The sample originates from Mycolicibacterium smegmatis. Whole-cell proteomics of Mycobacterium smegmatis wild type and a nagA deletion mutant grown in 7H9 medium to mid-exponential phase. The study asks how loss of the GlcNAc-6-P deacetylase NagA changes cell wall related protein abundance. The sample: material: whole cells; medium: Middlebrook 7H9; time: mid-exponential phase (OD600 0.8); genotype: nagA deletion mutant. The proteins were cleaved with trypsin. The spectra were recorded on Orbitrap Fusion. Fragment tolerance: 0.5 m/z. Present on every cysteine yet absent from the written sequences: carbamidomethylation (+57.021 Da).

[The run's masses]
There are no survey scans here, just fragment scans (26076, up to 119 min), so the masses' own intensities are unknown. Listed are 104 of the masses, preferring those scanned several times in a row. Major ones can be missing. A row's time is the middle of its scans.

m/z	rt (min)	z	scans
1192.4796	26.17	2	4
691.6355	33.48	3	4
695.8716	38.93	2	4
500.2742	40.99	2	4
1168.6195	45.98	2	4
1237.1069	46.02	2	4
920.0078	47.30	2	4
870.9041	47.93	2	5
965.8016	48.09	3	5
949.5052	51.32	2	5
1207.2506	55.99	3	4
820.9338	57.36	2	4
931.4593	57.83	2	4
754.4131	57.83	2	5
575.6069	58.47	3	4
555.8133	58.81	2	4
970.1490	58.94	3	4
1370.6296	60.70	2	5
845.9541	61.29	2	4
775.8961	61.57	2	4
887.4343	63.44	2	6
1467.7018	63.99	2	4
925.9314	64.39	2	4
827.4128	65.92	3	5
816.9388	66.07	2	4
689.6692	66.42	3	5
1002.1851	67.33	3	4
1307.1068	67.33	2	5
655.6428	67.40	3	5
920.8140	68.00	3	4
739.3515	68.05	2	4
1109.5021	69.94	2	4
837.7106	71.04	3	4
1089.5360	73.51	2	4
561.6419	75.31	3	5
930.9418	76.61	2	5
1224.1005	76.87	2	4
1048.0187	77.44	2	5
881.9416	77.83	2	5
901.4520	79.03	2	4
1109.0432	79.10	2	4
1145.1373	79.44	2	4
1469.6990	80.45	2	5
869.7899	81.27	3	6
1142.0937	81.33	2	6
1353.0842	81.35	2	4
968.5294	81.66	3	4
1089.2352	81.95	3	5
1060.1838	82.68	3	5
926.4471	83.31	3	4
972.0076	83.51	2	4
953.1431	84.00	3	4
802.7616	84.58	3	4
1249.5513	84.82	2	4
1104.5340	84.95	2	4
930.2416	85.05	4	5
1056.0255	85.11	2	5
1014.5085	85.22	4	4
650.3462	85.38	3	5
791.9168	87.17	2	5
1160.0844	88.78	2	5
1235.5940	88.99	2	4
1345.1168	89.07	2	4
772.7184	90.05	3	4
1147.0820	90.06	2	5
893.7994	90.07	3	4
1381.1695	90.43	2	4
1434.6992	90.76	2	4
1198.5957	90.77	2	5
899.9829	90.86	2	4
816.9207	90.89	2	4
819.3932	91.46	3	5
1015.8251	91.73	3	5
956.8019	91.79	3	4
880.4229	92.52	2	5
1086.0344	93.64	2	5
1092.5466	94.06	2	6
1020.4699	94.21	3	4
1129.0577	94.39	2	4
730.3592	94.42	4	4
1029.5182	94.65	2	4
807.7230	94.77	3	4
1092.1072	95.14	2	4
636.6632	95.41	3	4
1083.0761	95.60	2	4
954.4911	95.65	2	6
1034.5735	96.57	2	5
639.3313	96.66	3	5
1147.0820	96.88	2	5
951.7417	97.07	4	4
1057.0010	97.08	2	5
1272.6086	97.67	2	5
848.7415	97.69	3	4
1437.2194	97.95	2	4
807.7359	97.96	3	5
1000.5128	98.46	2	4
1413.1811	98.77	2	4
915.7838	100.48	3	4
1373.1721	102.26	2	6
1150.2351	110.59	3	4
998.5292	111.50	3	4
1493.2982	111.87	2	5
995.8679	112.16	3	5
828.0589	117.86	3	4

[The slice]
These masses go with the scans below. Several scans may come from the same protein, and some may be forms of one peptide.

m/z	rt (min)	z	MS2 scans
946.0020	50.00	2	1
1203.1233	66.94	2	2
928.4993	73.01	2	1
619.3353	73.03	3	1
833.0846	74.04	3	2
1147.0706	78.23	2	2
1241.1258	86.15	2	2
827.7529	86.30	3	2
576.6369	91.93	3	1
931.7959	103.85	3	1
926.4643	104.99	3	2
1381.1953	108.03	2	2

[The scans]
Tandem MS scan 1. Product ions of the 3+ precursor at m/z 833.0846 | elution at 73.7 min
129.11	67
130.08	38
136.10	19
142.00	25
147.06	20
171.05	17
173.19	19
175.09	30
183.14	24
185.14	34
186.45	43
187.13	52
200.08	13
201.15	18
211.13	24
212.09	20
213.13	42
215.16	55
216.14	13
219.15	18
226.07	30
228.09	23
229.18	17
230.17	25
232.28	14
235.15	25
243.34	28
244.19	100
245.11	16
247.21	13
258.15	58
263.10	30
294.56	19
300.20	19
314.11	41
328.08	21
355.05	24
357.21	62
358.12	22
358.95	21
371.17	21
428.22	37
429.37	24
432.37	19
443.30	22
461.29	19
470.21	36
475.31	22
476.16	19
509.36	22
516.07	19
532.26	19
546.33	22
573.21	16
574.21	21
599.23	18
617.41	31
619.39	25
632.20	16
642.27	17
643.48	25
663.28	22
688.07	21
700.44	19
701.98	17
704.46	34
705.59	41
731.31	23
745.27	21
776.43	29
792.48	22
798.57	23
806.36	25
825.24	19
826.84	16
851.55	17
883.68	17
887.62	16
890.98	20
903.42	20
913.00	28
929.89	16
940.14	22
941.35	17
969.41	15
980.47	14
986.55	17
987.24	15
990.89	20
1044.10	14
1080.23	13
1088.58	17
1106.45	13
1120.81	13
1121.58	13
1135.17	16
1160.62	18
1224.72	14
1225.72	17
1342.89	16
Peptide: AGEFDVIVAGGQESM[Oxidation]SQAPHLLPK
Match confidence: high
Competing matches: none in contention
Source protein: Probable acetyl-CoA acetyltransferase (MSMEG_4920, A0R1Y7)
Interpreted peaks:
129.11 → b2
147.06 → y1
230.17 → a3
244.19 → y2
258.15 → b3
357.21 → y3
358.12 → y3 isotope
470.21 → y4
704.46 → y6
798.57 → y15++
883.68 → y17++
903.42 → y8
940.14 → y18++
1120.81 → y21++
1224.72 → y11

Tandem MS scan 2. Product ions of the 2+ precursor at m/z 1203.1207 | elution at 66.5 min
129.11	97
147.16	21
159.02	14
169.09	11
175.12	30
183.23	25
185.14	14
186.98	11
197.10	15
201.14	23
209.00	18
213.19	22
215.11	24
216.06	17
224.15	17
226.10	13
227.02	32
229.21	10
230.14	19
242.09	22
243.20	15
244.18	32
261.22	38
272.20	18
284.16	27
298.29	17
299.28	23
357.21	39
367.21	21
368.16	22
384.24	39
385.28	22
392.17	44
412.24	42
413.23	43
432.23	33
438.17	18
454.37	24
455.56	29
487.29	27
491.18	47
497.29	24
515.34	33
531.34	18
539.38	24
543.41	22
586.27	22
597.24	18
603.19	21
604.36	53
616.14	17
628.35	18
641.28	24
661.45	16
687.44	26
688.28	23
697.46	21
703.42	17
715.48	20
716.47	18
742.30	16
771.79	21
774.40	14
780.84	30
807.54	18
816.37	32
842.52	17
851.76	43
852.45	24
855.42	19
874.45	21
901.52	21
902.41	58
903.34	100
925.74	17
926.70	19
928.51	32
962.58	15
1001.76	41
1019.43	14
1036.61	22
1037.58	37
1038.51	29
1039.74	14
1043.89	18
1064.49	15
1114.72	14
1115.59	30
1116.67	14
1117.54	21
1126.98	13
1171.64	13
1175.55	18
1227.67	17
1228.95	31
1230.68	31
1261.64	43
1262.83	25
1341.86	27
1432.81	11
Peptide: KDGTITAGSASQISDGAAAVIVMNK
Match confidence: high
Competing matches: none in contention
Source protein: Probable acetyl-CoA acetyltransferase (MSMEG_4920, A0R1Y7)
Interpreted peaks:
129.11 → y1-H2O
147.16 → y1
226.10 → b2-H2O
244.18 → b2
261.22 → y2
284.16 → b3-NH3
384.24 → b4-H2O
392.17 → y3
487.29 → a5
491.18 → y4
497.29 → b5-H2O
515.34 → b5
586.27 → y5-H2O
604.36 → y5
687.44 → b7
703.42 → y6
774.40 → y7
874.45 → a10
902.41 → b10
1117.54 → b12
1175.55 → y12
1230.68 → b13
1432.81 → b15

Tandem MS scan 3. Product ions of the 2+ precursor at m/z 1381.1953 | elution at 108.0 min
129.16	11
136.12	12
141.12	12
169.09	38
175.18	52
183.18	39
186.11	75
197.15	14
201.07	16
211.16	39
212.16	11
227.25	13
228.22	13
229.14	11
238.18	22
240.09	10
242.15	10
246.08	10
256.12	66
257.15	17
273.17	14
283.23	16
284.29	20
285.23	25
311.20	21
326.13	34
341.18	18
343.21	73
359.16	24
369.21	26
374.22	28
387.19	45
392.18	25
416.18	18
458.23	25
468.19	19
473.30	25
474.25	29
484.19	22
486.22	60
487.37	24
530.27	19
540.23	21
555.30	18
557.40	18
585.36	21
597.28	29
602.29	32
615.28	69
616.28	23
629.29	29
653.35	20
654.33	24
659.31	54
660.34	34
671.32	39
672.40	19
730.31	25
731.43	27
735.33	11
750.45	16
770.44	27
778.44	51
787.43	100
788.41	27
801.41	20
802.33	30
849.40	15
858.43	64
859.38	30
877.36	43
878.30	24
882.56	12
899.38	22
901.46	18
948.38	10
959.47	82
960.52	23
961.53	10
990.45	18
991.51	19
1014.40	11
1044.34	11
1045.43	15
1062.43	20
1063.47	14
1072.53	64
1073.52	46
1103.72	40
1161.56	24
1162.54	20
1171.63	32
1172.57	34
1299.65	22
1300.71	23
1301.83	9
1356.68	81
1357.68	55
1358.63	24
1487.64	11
Peptide: ANVPASMVEYVIMGQVLTAGAGQMPAR
Match confidence: high
Competing matches: none in contention
Source protein: Probable acetyl-CoA acetyltransferase (MSMEG_4920, A0R1Y7)
Interpreted peaks:
136.12 → imm Y
169.09 → b2-NH3
175.18 → y1
186.11 → b2
246.08 → y2
285.23 → b3
343.21 → y3
474.25 → y4
540.23 → b6
602.29 → y5
653.35 → b7-H2O
654.33 → b7-NH3
659.31 → y6
671.32 → b7
672.40 → b7 isotope
730.31 → y7
770.44 → b8
787.43 → y8
788.41 → y8 isotope
858.43 → y9
859.38 → y9 isotope
899.38 → b9
959.47 → y10
960.52 → y10 isotope
1045.43 → b10-NH3
1062.43 → b10
1063.47 → b10 isotope
1072.53 → y11
1073.52 → y11 isotope
1161.56 → b11
1162.54 → b11 isotope
1171.63 → y12
1299.65 → y13
1356.68 → y14
1357.68 → y14 isotope
1487.64 → y15

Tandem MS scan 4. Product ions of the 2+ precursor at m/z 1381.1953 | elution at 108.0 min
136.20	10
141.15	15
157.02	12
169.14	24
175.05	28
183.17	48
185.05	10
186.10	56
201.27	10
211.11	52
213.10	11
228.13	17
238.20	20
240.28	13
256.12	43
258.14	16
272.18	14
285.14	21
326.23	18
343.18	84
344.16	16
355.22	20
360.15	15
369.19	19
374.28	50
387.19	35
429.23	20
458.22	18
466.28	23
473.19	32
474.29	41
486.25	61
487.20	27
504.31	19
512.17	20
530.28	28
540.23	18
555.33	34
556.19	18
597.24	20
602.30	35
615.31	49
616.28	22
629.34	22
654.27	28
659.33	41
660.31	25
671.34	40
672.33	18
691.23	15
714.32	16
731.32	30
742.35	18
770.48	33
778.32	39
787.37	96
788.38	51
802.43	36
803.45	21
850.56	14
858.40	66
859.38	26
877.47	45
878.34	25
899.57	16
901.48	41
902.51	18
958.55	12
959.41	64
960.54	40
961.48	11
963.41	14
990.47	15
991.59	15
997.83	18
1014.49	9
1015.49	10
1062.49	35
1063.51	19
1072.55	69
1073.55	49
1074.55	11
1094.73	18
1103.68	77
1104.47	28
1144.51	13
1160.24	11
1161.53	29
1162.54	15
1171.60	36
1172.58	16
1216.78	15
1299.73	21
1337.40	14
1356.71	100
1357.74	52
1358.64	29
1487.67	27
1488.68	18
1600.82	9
Same precursor as scan 3 and at about the same time. The peaks in common include scan 3's y8, y9, y10, y11, y12, y13, y14 and y15.
Peptide: ANVPASMVEYVIMGQVLTAGAGQMPAR
Match confidence: high
Competing matches: none in contention
Source protein: Probable acetyl-CoA acetyltransferase (MSMEG_4920, A0R1Y7)
Interpreted peaks:
136.20 → imm Y
157.02 → y1-H2O
169.14 → b2-NH3
175.05 → y1
186.10 → b2
228.13 → y2-H2O
285.14 → b3
343.18 → y3
474.29 → y4
540.23 → b6
602.30 → y5
654.27 → b7-NH3
659.33 → y6
671.34 → b7
672.33 → b7 isotope
742.35 → a8
770.48 → b8
787.37 → y8
788.38 → y8 isotope
850.56 → y17++
858.40 → y9
859.38 → y9 isotope
899.57 → b9
959.41 → y10
960.54 → y10 isotope
1062.49 → b10
1063.51 → b10 isotope
1072.55 → y11
1073.55 → y11 isotope
1144.51 → b11-NH3
1161.53 → b11
1162.54 → b11 isotope
1171.60 → y12
1172.58 → y12 isotope
1299.73 → y13
1356.71 → y14
1357.74 → y14 isotope
1487.67 → y15
1488.68 → y15 isotope
1600.82 → y16

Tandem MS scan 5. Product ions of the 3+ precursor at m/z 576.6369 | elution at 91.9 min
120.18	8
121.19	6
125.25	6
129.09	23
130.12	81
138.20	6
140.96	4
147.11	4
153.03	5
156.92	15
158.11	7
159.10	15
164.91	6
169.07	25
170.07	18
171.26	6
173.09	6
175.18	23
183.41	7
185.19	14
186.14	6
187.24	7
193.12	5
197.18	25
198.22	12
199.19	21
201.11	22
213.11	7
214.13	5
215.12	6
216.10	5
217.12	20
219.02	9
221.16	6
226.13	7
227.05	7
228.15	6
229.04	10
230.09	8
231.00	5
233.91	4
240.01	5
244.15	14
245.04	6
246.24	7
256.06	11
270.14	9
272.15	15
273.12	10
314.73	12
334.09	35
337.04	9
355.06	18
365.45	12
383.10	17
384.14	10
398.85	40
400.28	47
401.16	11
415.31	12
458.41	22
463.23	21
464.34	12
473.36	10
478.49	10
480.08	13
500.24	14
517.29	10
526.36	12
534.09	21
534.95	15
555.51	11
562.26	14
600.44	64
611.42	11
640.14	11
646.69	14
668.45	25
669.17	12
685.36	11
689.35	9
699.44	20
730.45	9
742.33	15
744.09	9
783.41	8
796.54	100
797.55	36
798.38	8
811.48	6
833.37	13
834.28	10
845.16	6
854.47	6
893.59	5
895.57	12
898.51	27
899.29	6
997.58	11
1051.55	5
Peptide: DGVFADEVVPVSIPQR
Match confidence: high
Competing matches: none in contention
Source protein: Probable acetyl-CoA acetyltransferase (MSMEG_4920, A0R1Y7)
Interpreted peaks:
120.18 → imm F
173.09 → b2
175.18 → y1
244.15 → a3
272.15 → b3
398.85 → y7++
400.28 → y3
401.16 → y3 isotope
600.44 → y5
699.44 → y6
796.54 → y7
797.55 → y7 isotope
833.37 → b8
895.57 → y8

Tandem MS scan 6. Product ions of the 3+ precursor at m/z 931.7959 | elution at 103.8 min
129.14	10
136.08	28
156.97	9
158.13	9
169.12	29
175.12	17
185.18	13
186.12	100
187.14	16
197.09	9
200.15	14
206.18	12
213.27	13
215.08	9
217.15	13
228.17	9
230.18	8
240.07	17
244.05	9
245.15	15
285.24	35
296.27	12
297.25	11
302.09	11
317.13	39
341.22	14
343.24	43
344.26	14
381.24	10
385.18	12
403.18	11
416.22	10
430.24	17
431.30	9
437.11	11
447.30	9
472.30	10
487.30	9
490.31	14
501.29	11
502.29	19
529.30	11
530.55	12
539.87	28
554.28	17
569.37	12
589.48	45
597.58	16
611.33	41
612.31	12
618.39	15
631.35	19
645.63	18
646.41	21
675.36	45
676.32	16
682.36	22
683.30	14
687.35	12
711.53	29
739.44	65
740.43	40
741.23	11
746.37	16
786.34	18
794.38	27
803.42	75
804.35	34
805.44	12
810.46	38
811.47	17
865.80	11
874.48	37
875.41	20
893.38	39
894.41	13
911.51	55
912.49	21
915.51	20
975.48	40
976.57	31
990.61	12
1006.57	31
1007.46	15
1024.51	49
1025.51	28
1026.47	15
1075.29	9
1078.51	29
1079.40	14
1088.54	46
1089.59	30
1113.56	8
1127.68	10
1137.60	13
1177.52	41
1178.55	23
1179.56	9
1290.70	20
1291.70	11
Relative to scan 3, this peptide measures about 31.99 Da heavier. Shared peaks include that scan's b2, b3, y1 and y3.
Peptide: ANVPASM[Oxidation]VEYVIMGQVLTAGAGQM[Oxidation]PAR
Match confidence: high
Competing matches: none in contention
Source protein: Probable acetyl-CoA acetyltransferase (MSMEG_4920, A0R1Y7)
Interpreted peaks:
136.08 → imm Y
169.12 → b2-NH3
175.12 → y1
186.12 → b2
228.17 → y2-H2O
285.24 → b3
343.24 → y3
472.30 → y4-H2O
490.31 → y4
589.48 → b11++
618.39 → y5
675.36 → y6
676.32 → y6 isotope
687.35 → b7
711.53 → b13++
746.37 → y7
786.34 → b8 or y8-NH3
803.42 → y8
804.35 → y8 isotope
874.48 → y9
875.41 → y9 isotope
915.51 → b9
975.48 → y10
976.57 → y10 isotope
1024.51 → b20++
1078.51 → b10
1079.40 → b10 isotope
1088.54 → y11
1089.59 → y11 isotope
1127.68 → y21++
1177.52 → b11
1178.55 → b11 isotope
1290.70 → b12
1291.70 → b12 isotope

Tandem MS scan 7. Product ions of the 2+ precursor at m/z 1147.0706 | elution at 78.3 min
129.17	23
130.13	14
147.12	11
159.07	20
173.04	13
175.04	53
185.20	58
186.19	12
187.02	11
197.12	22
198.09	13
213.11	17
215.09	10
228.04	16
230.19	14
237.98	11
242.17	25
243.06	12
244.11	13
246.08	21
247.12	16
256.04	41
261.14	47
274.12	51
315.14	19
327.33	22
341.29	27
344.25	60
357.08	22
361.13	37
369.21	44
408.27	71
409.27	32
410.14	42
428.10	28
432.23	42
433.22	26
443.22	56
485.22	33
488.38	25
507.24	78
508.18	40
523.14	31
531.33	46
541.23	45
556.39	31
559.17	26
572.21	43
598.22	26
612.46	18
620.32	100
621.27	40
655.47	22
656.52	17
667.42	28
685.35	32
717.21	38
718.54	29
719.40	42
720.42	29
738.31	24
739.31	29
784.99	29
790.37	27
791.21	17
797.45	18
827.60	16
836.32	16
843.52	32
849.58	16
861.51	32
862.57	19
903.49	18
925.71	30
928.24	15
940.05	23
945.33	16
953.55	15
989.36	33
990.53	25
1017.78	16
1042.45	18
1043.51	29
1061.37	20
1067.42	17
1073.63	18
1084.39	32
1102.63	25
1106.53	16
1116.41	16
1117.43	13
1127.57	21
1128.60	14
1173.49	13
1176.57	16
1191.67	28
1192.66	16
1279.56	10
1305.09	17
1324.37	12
Peptide: DGTITAGSASQISDGAAAVIVM[Oxidation]NK
Match confidence: high
Competing matches: none in contention
Source protein: Probable acetyl-CoA acetyltransferase (MSMEG_4920, A0R1Y7)
Interpreted peaks:
147.12 → y1
173.04 → b2
244.11 → y2-NH3
246.08 → a3
256.04 → b3-H2O
261.14 → y2
274.12 → b3
369.21 → b4-H2O
408.27 → y3
507.24 → y4
541.23 → b6-H2O
559.17 → b6
598.22 → b7-H2O
620.32 → y5
621.27 → y5 isotope
685.35 → b8-H2O
719.40 → y6
790.37 → y7
791.21 → y7 isotope
843.52 → y8-H2O or b10-H2O
861.51 → y8
862.57 → y8 isotope
903.49 → y19++
989.36 → b11
990.53 → b11 isotope
1102.63 → b12
1191.67 → y12
1192.66 → y12 isotope

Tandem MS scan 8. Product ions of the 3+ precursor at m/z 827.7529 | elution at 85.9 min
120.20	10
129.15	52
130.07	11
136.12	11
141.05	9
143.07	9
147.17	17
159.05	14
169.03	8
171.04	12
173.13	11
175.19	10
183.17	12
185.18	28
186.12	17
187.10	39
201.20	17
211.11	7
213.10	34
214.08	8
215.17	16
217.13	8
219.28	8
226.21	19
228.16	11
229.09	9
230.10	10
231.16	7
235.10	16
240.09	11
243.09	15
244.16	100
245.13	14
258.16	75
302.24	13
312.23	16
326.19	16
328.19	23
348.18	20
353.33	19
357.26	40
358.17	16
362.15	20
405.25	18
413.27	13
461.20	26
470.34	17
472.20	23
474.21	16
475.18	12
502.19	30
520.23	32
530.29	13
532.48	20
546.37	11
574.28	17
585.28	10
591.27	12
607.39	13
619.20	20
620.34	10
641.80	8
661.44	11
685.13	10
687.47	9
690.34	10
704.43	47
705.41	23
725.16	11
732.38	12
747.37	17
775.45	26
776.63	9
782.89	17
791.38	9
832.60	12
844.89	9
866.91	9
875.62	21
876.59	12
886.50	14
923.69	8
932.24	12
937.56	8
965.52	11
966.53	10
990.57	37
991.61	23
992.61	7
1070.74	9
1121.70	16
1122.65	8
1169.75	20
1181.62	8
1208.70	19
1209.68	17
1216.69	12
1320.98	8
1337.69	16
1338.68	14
Relative to scan 1, the neutral mass is about 16.00 Da lighter. Shared peaks include that scan's b2, b3, y1, y2, y3, y4 and y6. Moved by the same mass, divided by the ion's charge: that scan's y11 to 1208.70, y17++ to 875.62, y18++ to 932.24.
Peptide: AGEFDVIVAGGQESMSQAPHLLPK
Match confidence: high
Competing matches: none in contention
Source protein: Probable acetyl-CoA acetyltransferase (MSMEG_4920, A0R1Y7)
Interpreted peaks:
120.20 → imm F
129.15 → b2
147.17 → y1
230.10 → a3
240.09 → b3-H2O
244.16 → y2
258.16 → b3
357.26 → y3
405.25 → b4
470.34 → y4
502.19 → b5-H2O
520.23 → b5
591.27 → a6
607.39 → y5
619.20 → b6
620.34 → b6 isotope
704.43 → y6
705.41 → y6 isotope
732.38 → b7
775.45 → y7
776.63 → y7 isotope
875.62 → y17++
886.50 → y8-NH3
932.24 → y18++
990.57 → y9
991.61 → y9 isotope
1121.70 → y10
1122.65 → y10 isotope
1208.70 → y11
1209.68 → y11 isotope
1337.69 → y12
1338.68 → y12 isotope

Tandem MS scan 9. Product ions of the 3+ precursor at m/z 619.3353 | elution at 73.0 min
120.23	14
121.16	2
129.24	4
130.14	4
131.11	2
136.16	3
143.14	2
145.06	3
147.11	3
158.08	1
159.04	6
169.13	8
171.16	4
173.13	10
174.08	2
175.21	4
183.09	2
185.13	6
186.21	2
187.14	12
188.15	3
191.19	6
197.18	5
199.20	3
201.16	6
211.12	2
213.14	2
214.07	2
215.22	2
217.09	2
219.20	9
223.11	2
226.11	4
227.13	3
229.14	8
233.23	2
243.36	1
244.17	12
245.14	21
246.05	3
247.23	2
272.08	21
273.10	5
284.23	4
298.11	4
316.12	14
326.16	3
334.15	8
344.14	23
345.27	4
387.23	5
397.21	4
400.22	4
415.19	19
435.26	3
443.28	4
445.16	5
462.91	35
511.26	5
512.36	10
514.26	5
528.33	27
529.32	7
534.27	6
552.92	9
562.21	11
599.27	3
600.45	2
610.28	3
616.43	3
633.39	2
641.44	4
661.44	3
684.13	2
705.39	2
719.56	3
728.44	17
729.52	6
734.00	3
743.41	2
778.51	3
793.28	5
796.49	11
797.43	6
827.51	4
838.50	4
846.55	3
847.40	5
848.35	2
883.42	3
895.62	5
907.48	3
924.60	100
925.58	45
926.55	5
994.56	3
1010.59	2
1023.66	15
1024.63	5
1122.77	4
Relative to scan 5, the neutral mass is about 128.10 Da heavier. The peaks in common include scan 5's b2 and b3. Moved by the same mass, divided by the ion's charge: scan 5's y3 to 528.33 (y4 here), y5 to 728.44 (y6 here), y6 to 827.51 (y7 here), y7 to 924.60 (y8 here), y7++ to 462.91 (y8++ here).
Peptide: DGVFADEVVPVSIPQRK
Match confidence: high
Competing matches: none in contention
Source protein: Probable acetyl-CoA acetyltransferase (MSMEG_4920, A0R1Y7)
Interpreted peaks:
120.23 → imm F
130.14 → y1-NH3
145.06 → a2
147.11 → y1
173.13 → b2
244.17 → a3
272.08 → b3
462.91 → y8++
512.36 → y9++
528.33 → y4
529.32 → y4 isotope
552.92 → y10-H2O++
562.21 → y10++ or y15+++
641.44 → y5
719.56 → y13++
728.44 → y6
729.52 → y6 isotope
827.51 → y7
924.60 → y8
925.58 → y8 isotope
1023.66 → y9
1024.63 → y9 isotope
1122.77 → y10

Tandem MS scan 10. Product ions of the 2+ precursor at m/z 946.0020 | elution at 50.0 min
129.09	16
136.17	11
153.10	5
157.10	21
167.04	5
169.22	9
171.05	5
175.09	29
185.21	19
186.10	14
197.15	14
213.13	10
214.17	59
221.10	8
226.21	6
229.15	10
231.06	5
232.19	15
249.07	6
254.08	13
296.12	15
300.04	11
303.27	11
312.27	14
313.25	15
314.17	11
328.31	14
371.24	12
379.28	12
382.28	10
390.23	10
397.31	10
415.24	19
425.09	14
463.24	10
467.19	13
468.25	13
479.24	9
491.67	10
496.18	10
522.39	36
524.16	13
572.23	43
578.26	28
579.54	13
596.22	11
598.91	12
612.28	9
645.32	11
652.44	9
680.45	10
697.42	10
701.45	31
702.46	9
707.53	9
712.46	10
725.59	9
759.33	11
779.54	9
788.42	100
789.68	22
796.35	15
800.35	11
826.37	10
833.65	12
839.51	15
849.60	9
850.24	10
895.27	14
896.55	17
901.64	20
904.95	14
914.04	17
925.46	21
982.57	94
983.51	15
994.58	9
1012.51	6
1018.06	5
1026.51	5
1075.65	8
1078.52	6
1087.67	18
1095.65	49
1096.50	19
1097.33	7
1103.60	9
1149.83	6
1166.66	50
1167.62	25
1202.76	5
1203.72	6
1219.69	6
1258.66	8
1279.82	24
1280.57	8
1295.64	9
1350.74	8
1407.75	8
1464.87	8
Peptide: VNVNGGAIAIGHPIGMSGAR
Match confidence: high
Competing matches: none in contention
Source protein: Probable acetyl-CoA acetyltransferase (MSMEG_4920, A0R1Y7)
Interpreted peaks:
175.09 → y1
197.15 → b2-NH3
214.17 → b2
229.15 → y2-NH3
296.12 → b3-NH3
303.27 → y3
313.25 → b3
390.23 → y4
467.19 → b5-NH3
578.26 → y6
612.28 → b7
697.42 → a8
779.54 → b9-NH3
788.42 → y8
796.35 → b9
839.51 → y18++
896.55 → y19++
925.46 → y9
982.57 → y10
983.51 → y10 isotope
1075.65 → a12
1078.52 → y11-NH3
1095.65 → y11
1096.50 → y11 isotope
1103.60 → b12
1166.66 → y12
1167.62 → y12 isotope
1279.82 → y13
1350.74 → y14
1407.75 → y15
1464.87 → y16

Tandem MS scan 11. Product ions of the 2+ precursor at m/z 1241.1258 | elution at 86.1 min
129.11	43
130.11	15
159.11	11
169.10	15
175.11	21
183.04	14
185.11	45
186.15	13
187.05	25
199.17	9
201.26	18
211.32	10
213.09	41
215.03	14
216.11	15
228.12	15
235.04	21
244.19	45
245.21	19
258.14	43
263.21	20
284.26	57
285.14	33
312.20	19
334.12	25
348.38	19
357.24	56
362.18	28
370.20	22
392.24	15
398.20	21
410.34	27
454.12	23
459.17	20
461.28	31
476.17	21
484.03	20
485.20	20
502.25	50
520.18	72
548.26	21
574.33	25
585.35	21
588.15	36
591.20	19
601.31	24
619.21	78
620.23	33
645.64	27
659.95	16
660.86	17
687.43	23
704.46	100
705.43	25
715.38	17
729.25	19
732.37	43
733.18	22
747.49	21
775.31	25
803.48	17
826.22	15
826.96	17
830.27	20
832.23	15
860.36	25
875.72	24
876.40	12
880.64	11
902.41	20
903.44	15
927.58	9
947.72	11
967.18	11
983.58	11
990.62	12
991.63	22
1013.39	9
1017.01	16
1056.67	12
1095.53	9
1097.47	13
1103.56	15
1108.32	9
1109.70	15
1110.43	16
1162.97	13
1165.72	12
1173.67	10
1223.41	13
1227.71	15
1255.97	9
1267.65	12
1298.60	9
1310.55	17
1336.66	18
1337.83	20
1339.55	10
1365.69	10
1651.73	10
The same neutral mass as scan 8, at another charge and at about the same time. The peaks in common include that scan's b5, b6, b7, y2, y3, y6, y9 and y12.
Peptide: AGEFDVIVAGGQESMSQAPHLLPK
Match confidence: high
Competing matches: none in contention
Source protein: Probable acetyl-CoA acetyltransferase (MSMEG_4920, A0R1Y7)
Interpreted peaks:
129.11 → b2
244.19 → y2
258.14 → b3
357.24 → y3
502.25 → b5-H2O
520.18 → b5
591.20 → a6
601.31 → b6-H2O
619.21 → b6
620.23 → b6 isotope
687.43 → y6-NH3
704.46 → y6
705.43 → y6 isotope
732.37 → b7
733.18 → b7 isotope
803.48 → a8
902.41 → b9
903.44 → b9 isotope
990.62 → y9
1337.83 → y12

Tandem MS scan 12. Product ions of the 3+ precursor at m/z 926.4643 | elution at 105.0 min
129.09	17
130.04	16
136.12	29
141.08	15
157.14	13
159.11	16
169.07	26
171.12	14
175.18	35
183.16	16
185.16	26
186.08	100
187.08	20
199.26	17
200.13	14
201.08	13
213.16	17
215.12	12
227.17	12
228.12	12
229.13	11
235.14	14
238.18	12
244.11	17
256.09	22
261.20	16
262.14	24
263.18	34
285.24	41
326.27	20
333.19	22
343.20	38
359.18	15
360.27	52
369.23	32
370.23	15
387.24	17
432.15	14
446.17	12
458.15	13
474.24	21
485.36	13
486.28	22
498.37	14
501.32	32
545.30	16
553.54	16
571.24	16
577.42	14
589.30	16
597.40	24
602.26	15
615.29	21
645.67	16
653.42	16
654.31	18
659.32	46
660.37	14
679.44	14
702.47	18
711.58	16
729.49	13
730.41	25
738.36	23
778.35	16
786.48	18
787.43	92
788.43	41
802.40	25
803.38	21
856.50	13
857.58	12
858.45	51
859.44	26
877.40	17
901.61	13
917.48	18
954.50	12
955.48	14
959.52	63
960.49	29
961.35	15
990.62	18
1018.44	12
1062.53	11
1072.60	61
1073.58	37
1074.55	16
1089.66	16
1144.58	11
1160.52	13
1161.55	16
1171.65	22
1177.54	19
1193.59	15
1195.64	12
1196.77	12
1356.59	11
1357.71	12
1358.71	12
Against scan 6, the neutral mass is about 15.99 Da lighter. Shared peaks include that scan's b2, b3, b13++, y1 and y3. Shifted by that mass: scan 6's b10 to 1062.53, b11 to 1161.55, y4 to 474.24, y5 to 602.26, y6 to 659.32.
Peptide: ANVPASMVEYVIM[Oxidation]GQVLTAGAGQMPAR
Match confidence: medium
Competing matches: ANVPASM[Oxidation]VEYVIMGQVLTAGAGQMPAR, very low
Localization is not certain.
Source protein: Probable acetyl-CoA acetyltransferase (MSMEG_4920, A0R1Y7)
Interpreted peaks (best match):
136.12 → imm Y
157.14 → y1-H2O
169.07 → b2-NH3
175.18 → y1
186.08 → b2
285.24 → b3
326.27 → y3-NH3
343.20 → y3
474.24 → y4
602.26 → y5
654.31 → b7-NH3
659.32 → y6
660.37 → y6 isotope
711.58 → b13++
730.41 → y7
787.43 → y8
788.43 → y8 isotope
858.45 → y9
859.44 → y9 isotope
959.52 → y10
1062.53 → b10
1072.60 → y11
1073.58 → y11 isotope
1144.58 → b11-NH3
1161.55 → b11
1171.65 → y12

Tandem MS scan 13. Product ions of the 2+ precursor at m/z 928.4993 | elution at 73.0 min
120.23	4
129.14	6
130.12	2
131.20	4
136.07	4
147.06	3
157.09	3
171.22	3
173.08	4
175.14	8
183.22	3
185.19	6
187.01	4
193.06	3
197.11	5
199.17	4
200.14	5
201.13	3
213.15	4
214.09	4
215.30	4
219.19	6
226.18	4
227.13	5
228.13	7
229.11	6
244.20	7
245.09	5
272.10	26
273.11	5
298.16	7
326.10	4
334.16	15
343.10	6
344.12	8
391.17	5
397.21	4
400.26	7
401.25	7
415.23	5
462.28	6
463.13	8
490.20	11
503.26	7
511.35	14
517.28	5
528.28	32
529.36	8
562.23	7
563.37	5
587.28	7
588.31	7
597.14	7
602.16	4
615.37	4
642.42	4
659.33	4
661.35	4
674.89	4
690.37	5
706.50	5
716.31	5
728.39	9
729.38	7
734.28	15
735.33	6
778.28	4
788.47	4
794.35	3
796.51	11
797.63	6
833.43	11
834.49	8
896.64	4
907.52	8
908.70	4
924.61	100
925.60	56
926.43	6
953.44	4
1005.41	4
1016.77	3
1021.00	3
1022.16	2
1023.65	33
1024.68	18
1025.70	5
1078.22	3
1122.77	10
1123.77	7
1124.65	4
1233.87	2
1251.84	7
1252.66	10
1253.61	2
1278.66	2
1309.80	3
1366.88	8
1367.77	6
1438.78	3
The same neutral mass as scan 9, in a different charge state and at about the same time. The peaks in common include scan 9's b2, b3, y1, y4, y6, y8, y9 and y10.
Peptide: DGVFADEVVPVSIPQRK
Match confidence: high
Competing matches: none in contention
Source protein: Probable acetyl-CoA acetyltransferase (MSMEG_4920, A0R1Y7)
Interpreted peaks:
120.23 → imm F
129.14 → y1-H2O
147.06 → y1
173.08 → b2
244.20 → a3
272.10 → b3
391.17 → a4
462.28 → a5
490.20 → b5
511.35 → y4-NH3
528.28 → y4
529.36 → y4 isotope
587.28 → b6-H2O
716.31 → b7-H2O
728.39 → y6
734.28 → b7
735.33 → b7 isotope
833.43 → b8
907.52 → y8-NH3
908.70 → y8-NH3 isotope
924.61 → y8
925.60 → y8 isotope
1023.65 → y9
1024.68 → y9 isotope
1122.77 → y10
1123.77 → y10 isotope
1251.84 → y11

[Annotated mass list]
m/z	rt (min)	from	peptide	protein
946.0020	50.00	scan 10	VNVNGGAIAIGHPIGMSGAR	MSMEG_4920
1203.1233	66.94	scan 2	KDGTITAGSASQISDGAAAVIVMNK	MSMEG_4920
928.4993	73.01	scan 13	DGVFADEVVPVSIPQRK	MSMEG_4920
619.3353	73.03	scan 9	DGVFADEVVPVSIPQRK	MSMEG_4920
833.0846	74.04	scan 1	AGEFDVIVAGGQESM[Oxidation]SQAPHLLPK	MSMEG_4920
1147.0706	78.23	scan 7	DGTITAGSASQISDGAAAVIVM[Oxidation]NK	MSMEG_4920
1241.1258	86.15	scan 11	AGEFDVIVAGGQESMSQAPHLLPK	MSMEG_4920
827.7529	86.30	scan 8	AGEFDVIVAGGQESMSQAPHLLPK	MSMEG_4920
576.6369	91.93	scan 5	DGVFADEVVPVSIPQR	MSMEG_4920
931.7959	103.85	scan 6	ANVPASM[Oxidation]VEYVIMGQVLTAGAGQM[Oxidation]PAR	MSMEG_4920
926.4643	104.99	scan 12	ANVPASMVEYVIM[Oxidation]GQVLTAGAGQMPAR (site uncertain)	MSMEG_4920
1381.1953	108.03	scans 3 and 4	ANVPASMVEYVIMGQVLTAGAGQMPAR	MSMEG_4920

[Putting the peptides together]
- Scans 1, 2, 3, 4, 5, 6, 7, 8, 9, 10, 11, 12 and 13: 7 peptides of Probable acetyl-CoA acetyltransferase (MSMEG_4920, A0R1Y7). These scans cover residues 37-63, 100-123, 188-204, 234-258 and 334-353 of its 388 residues.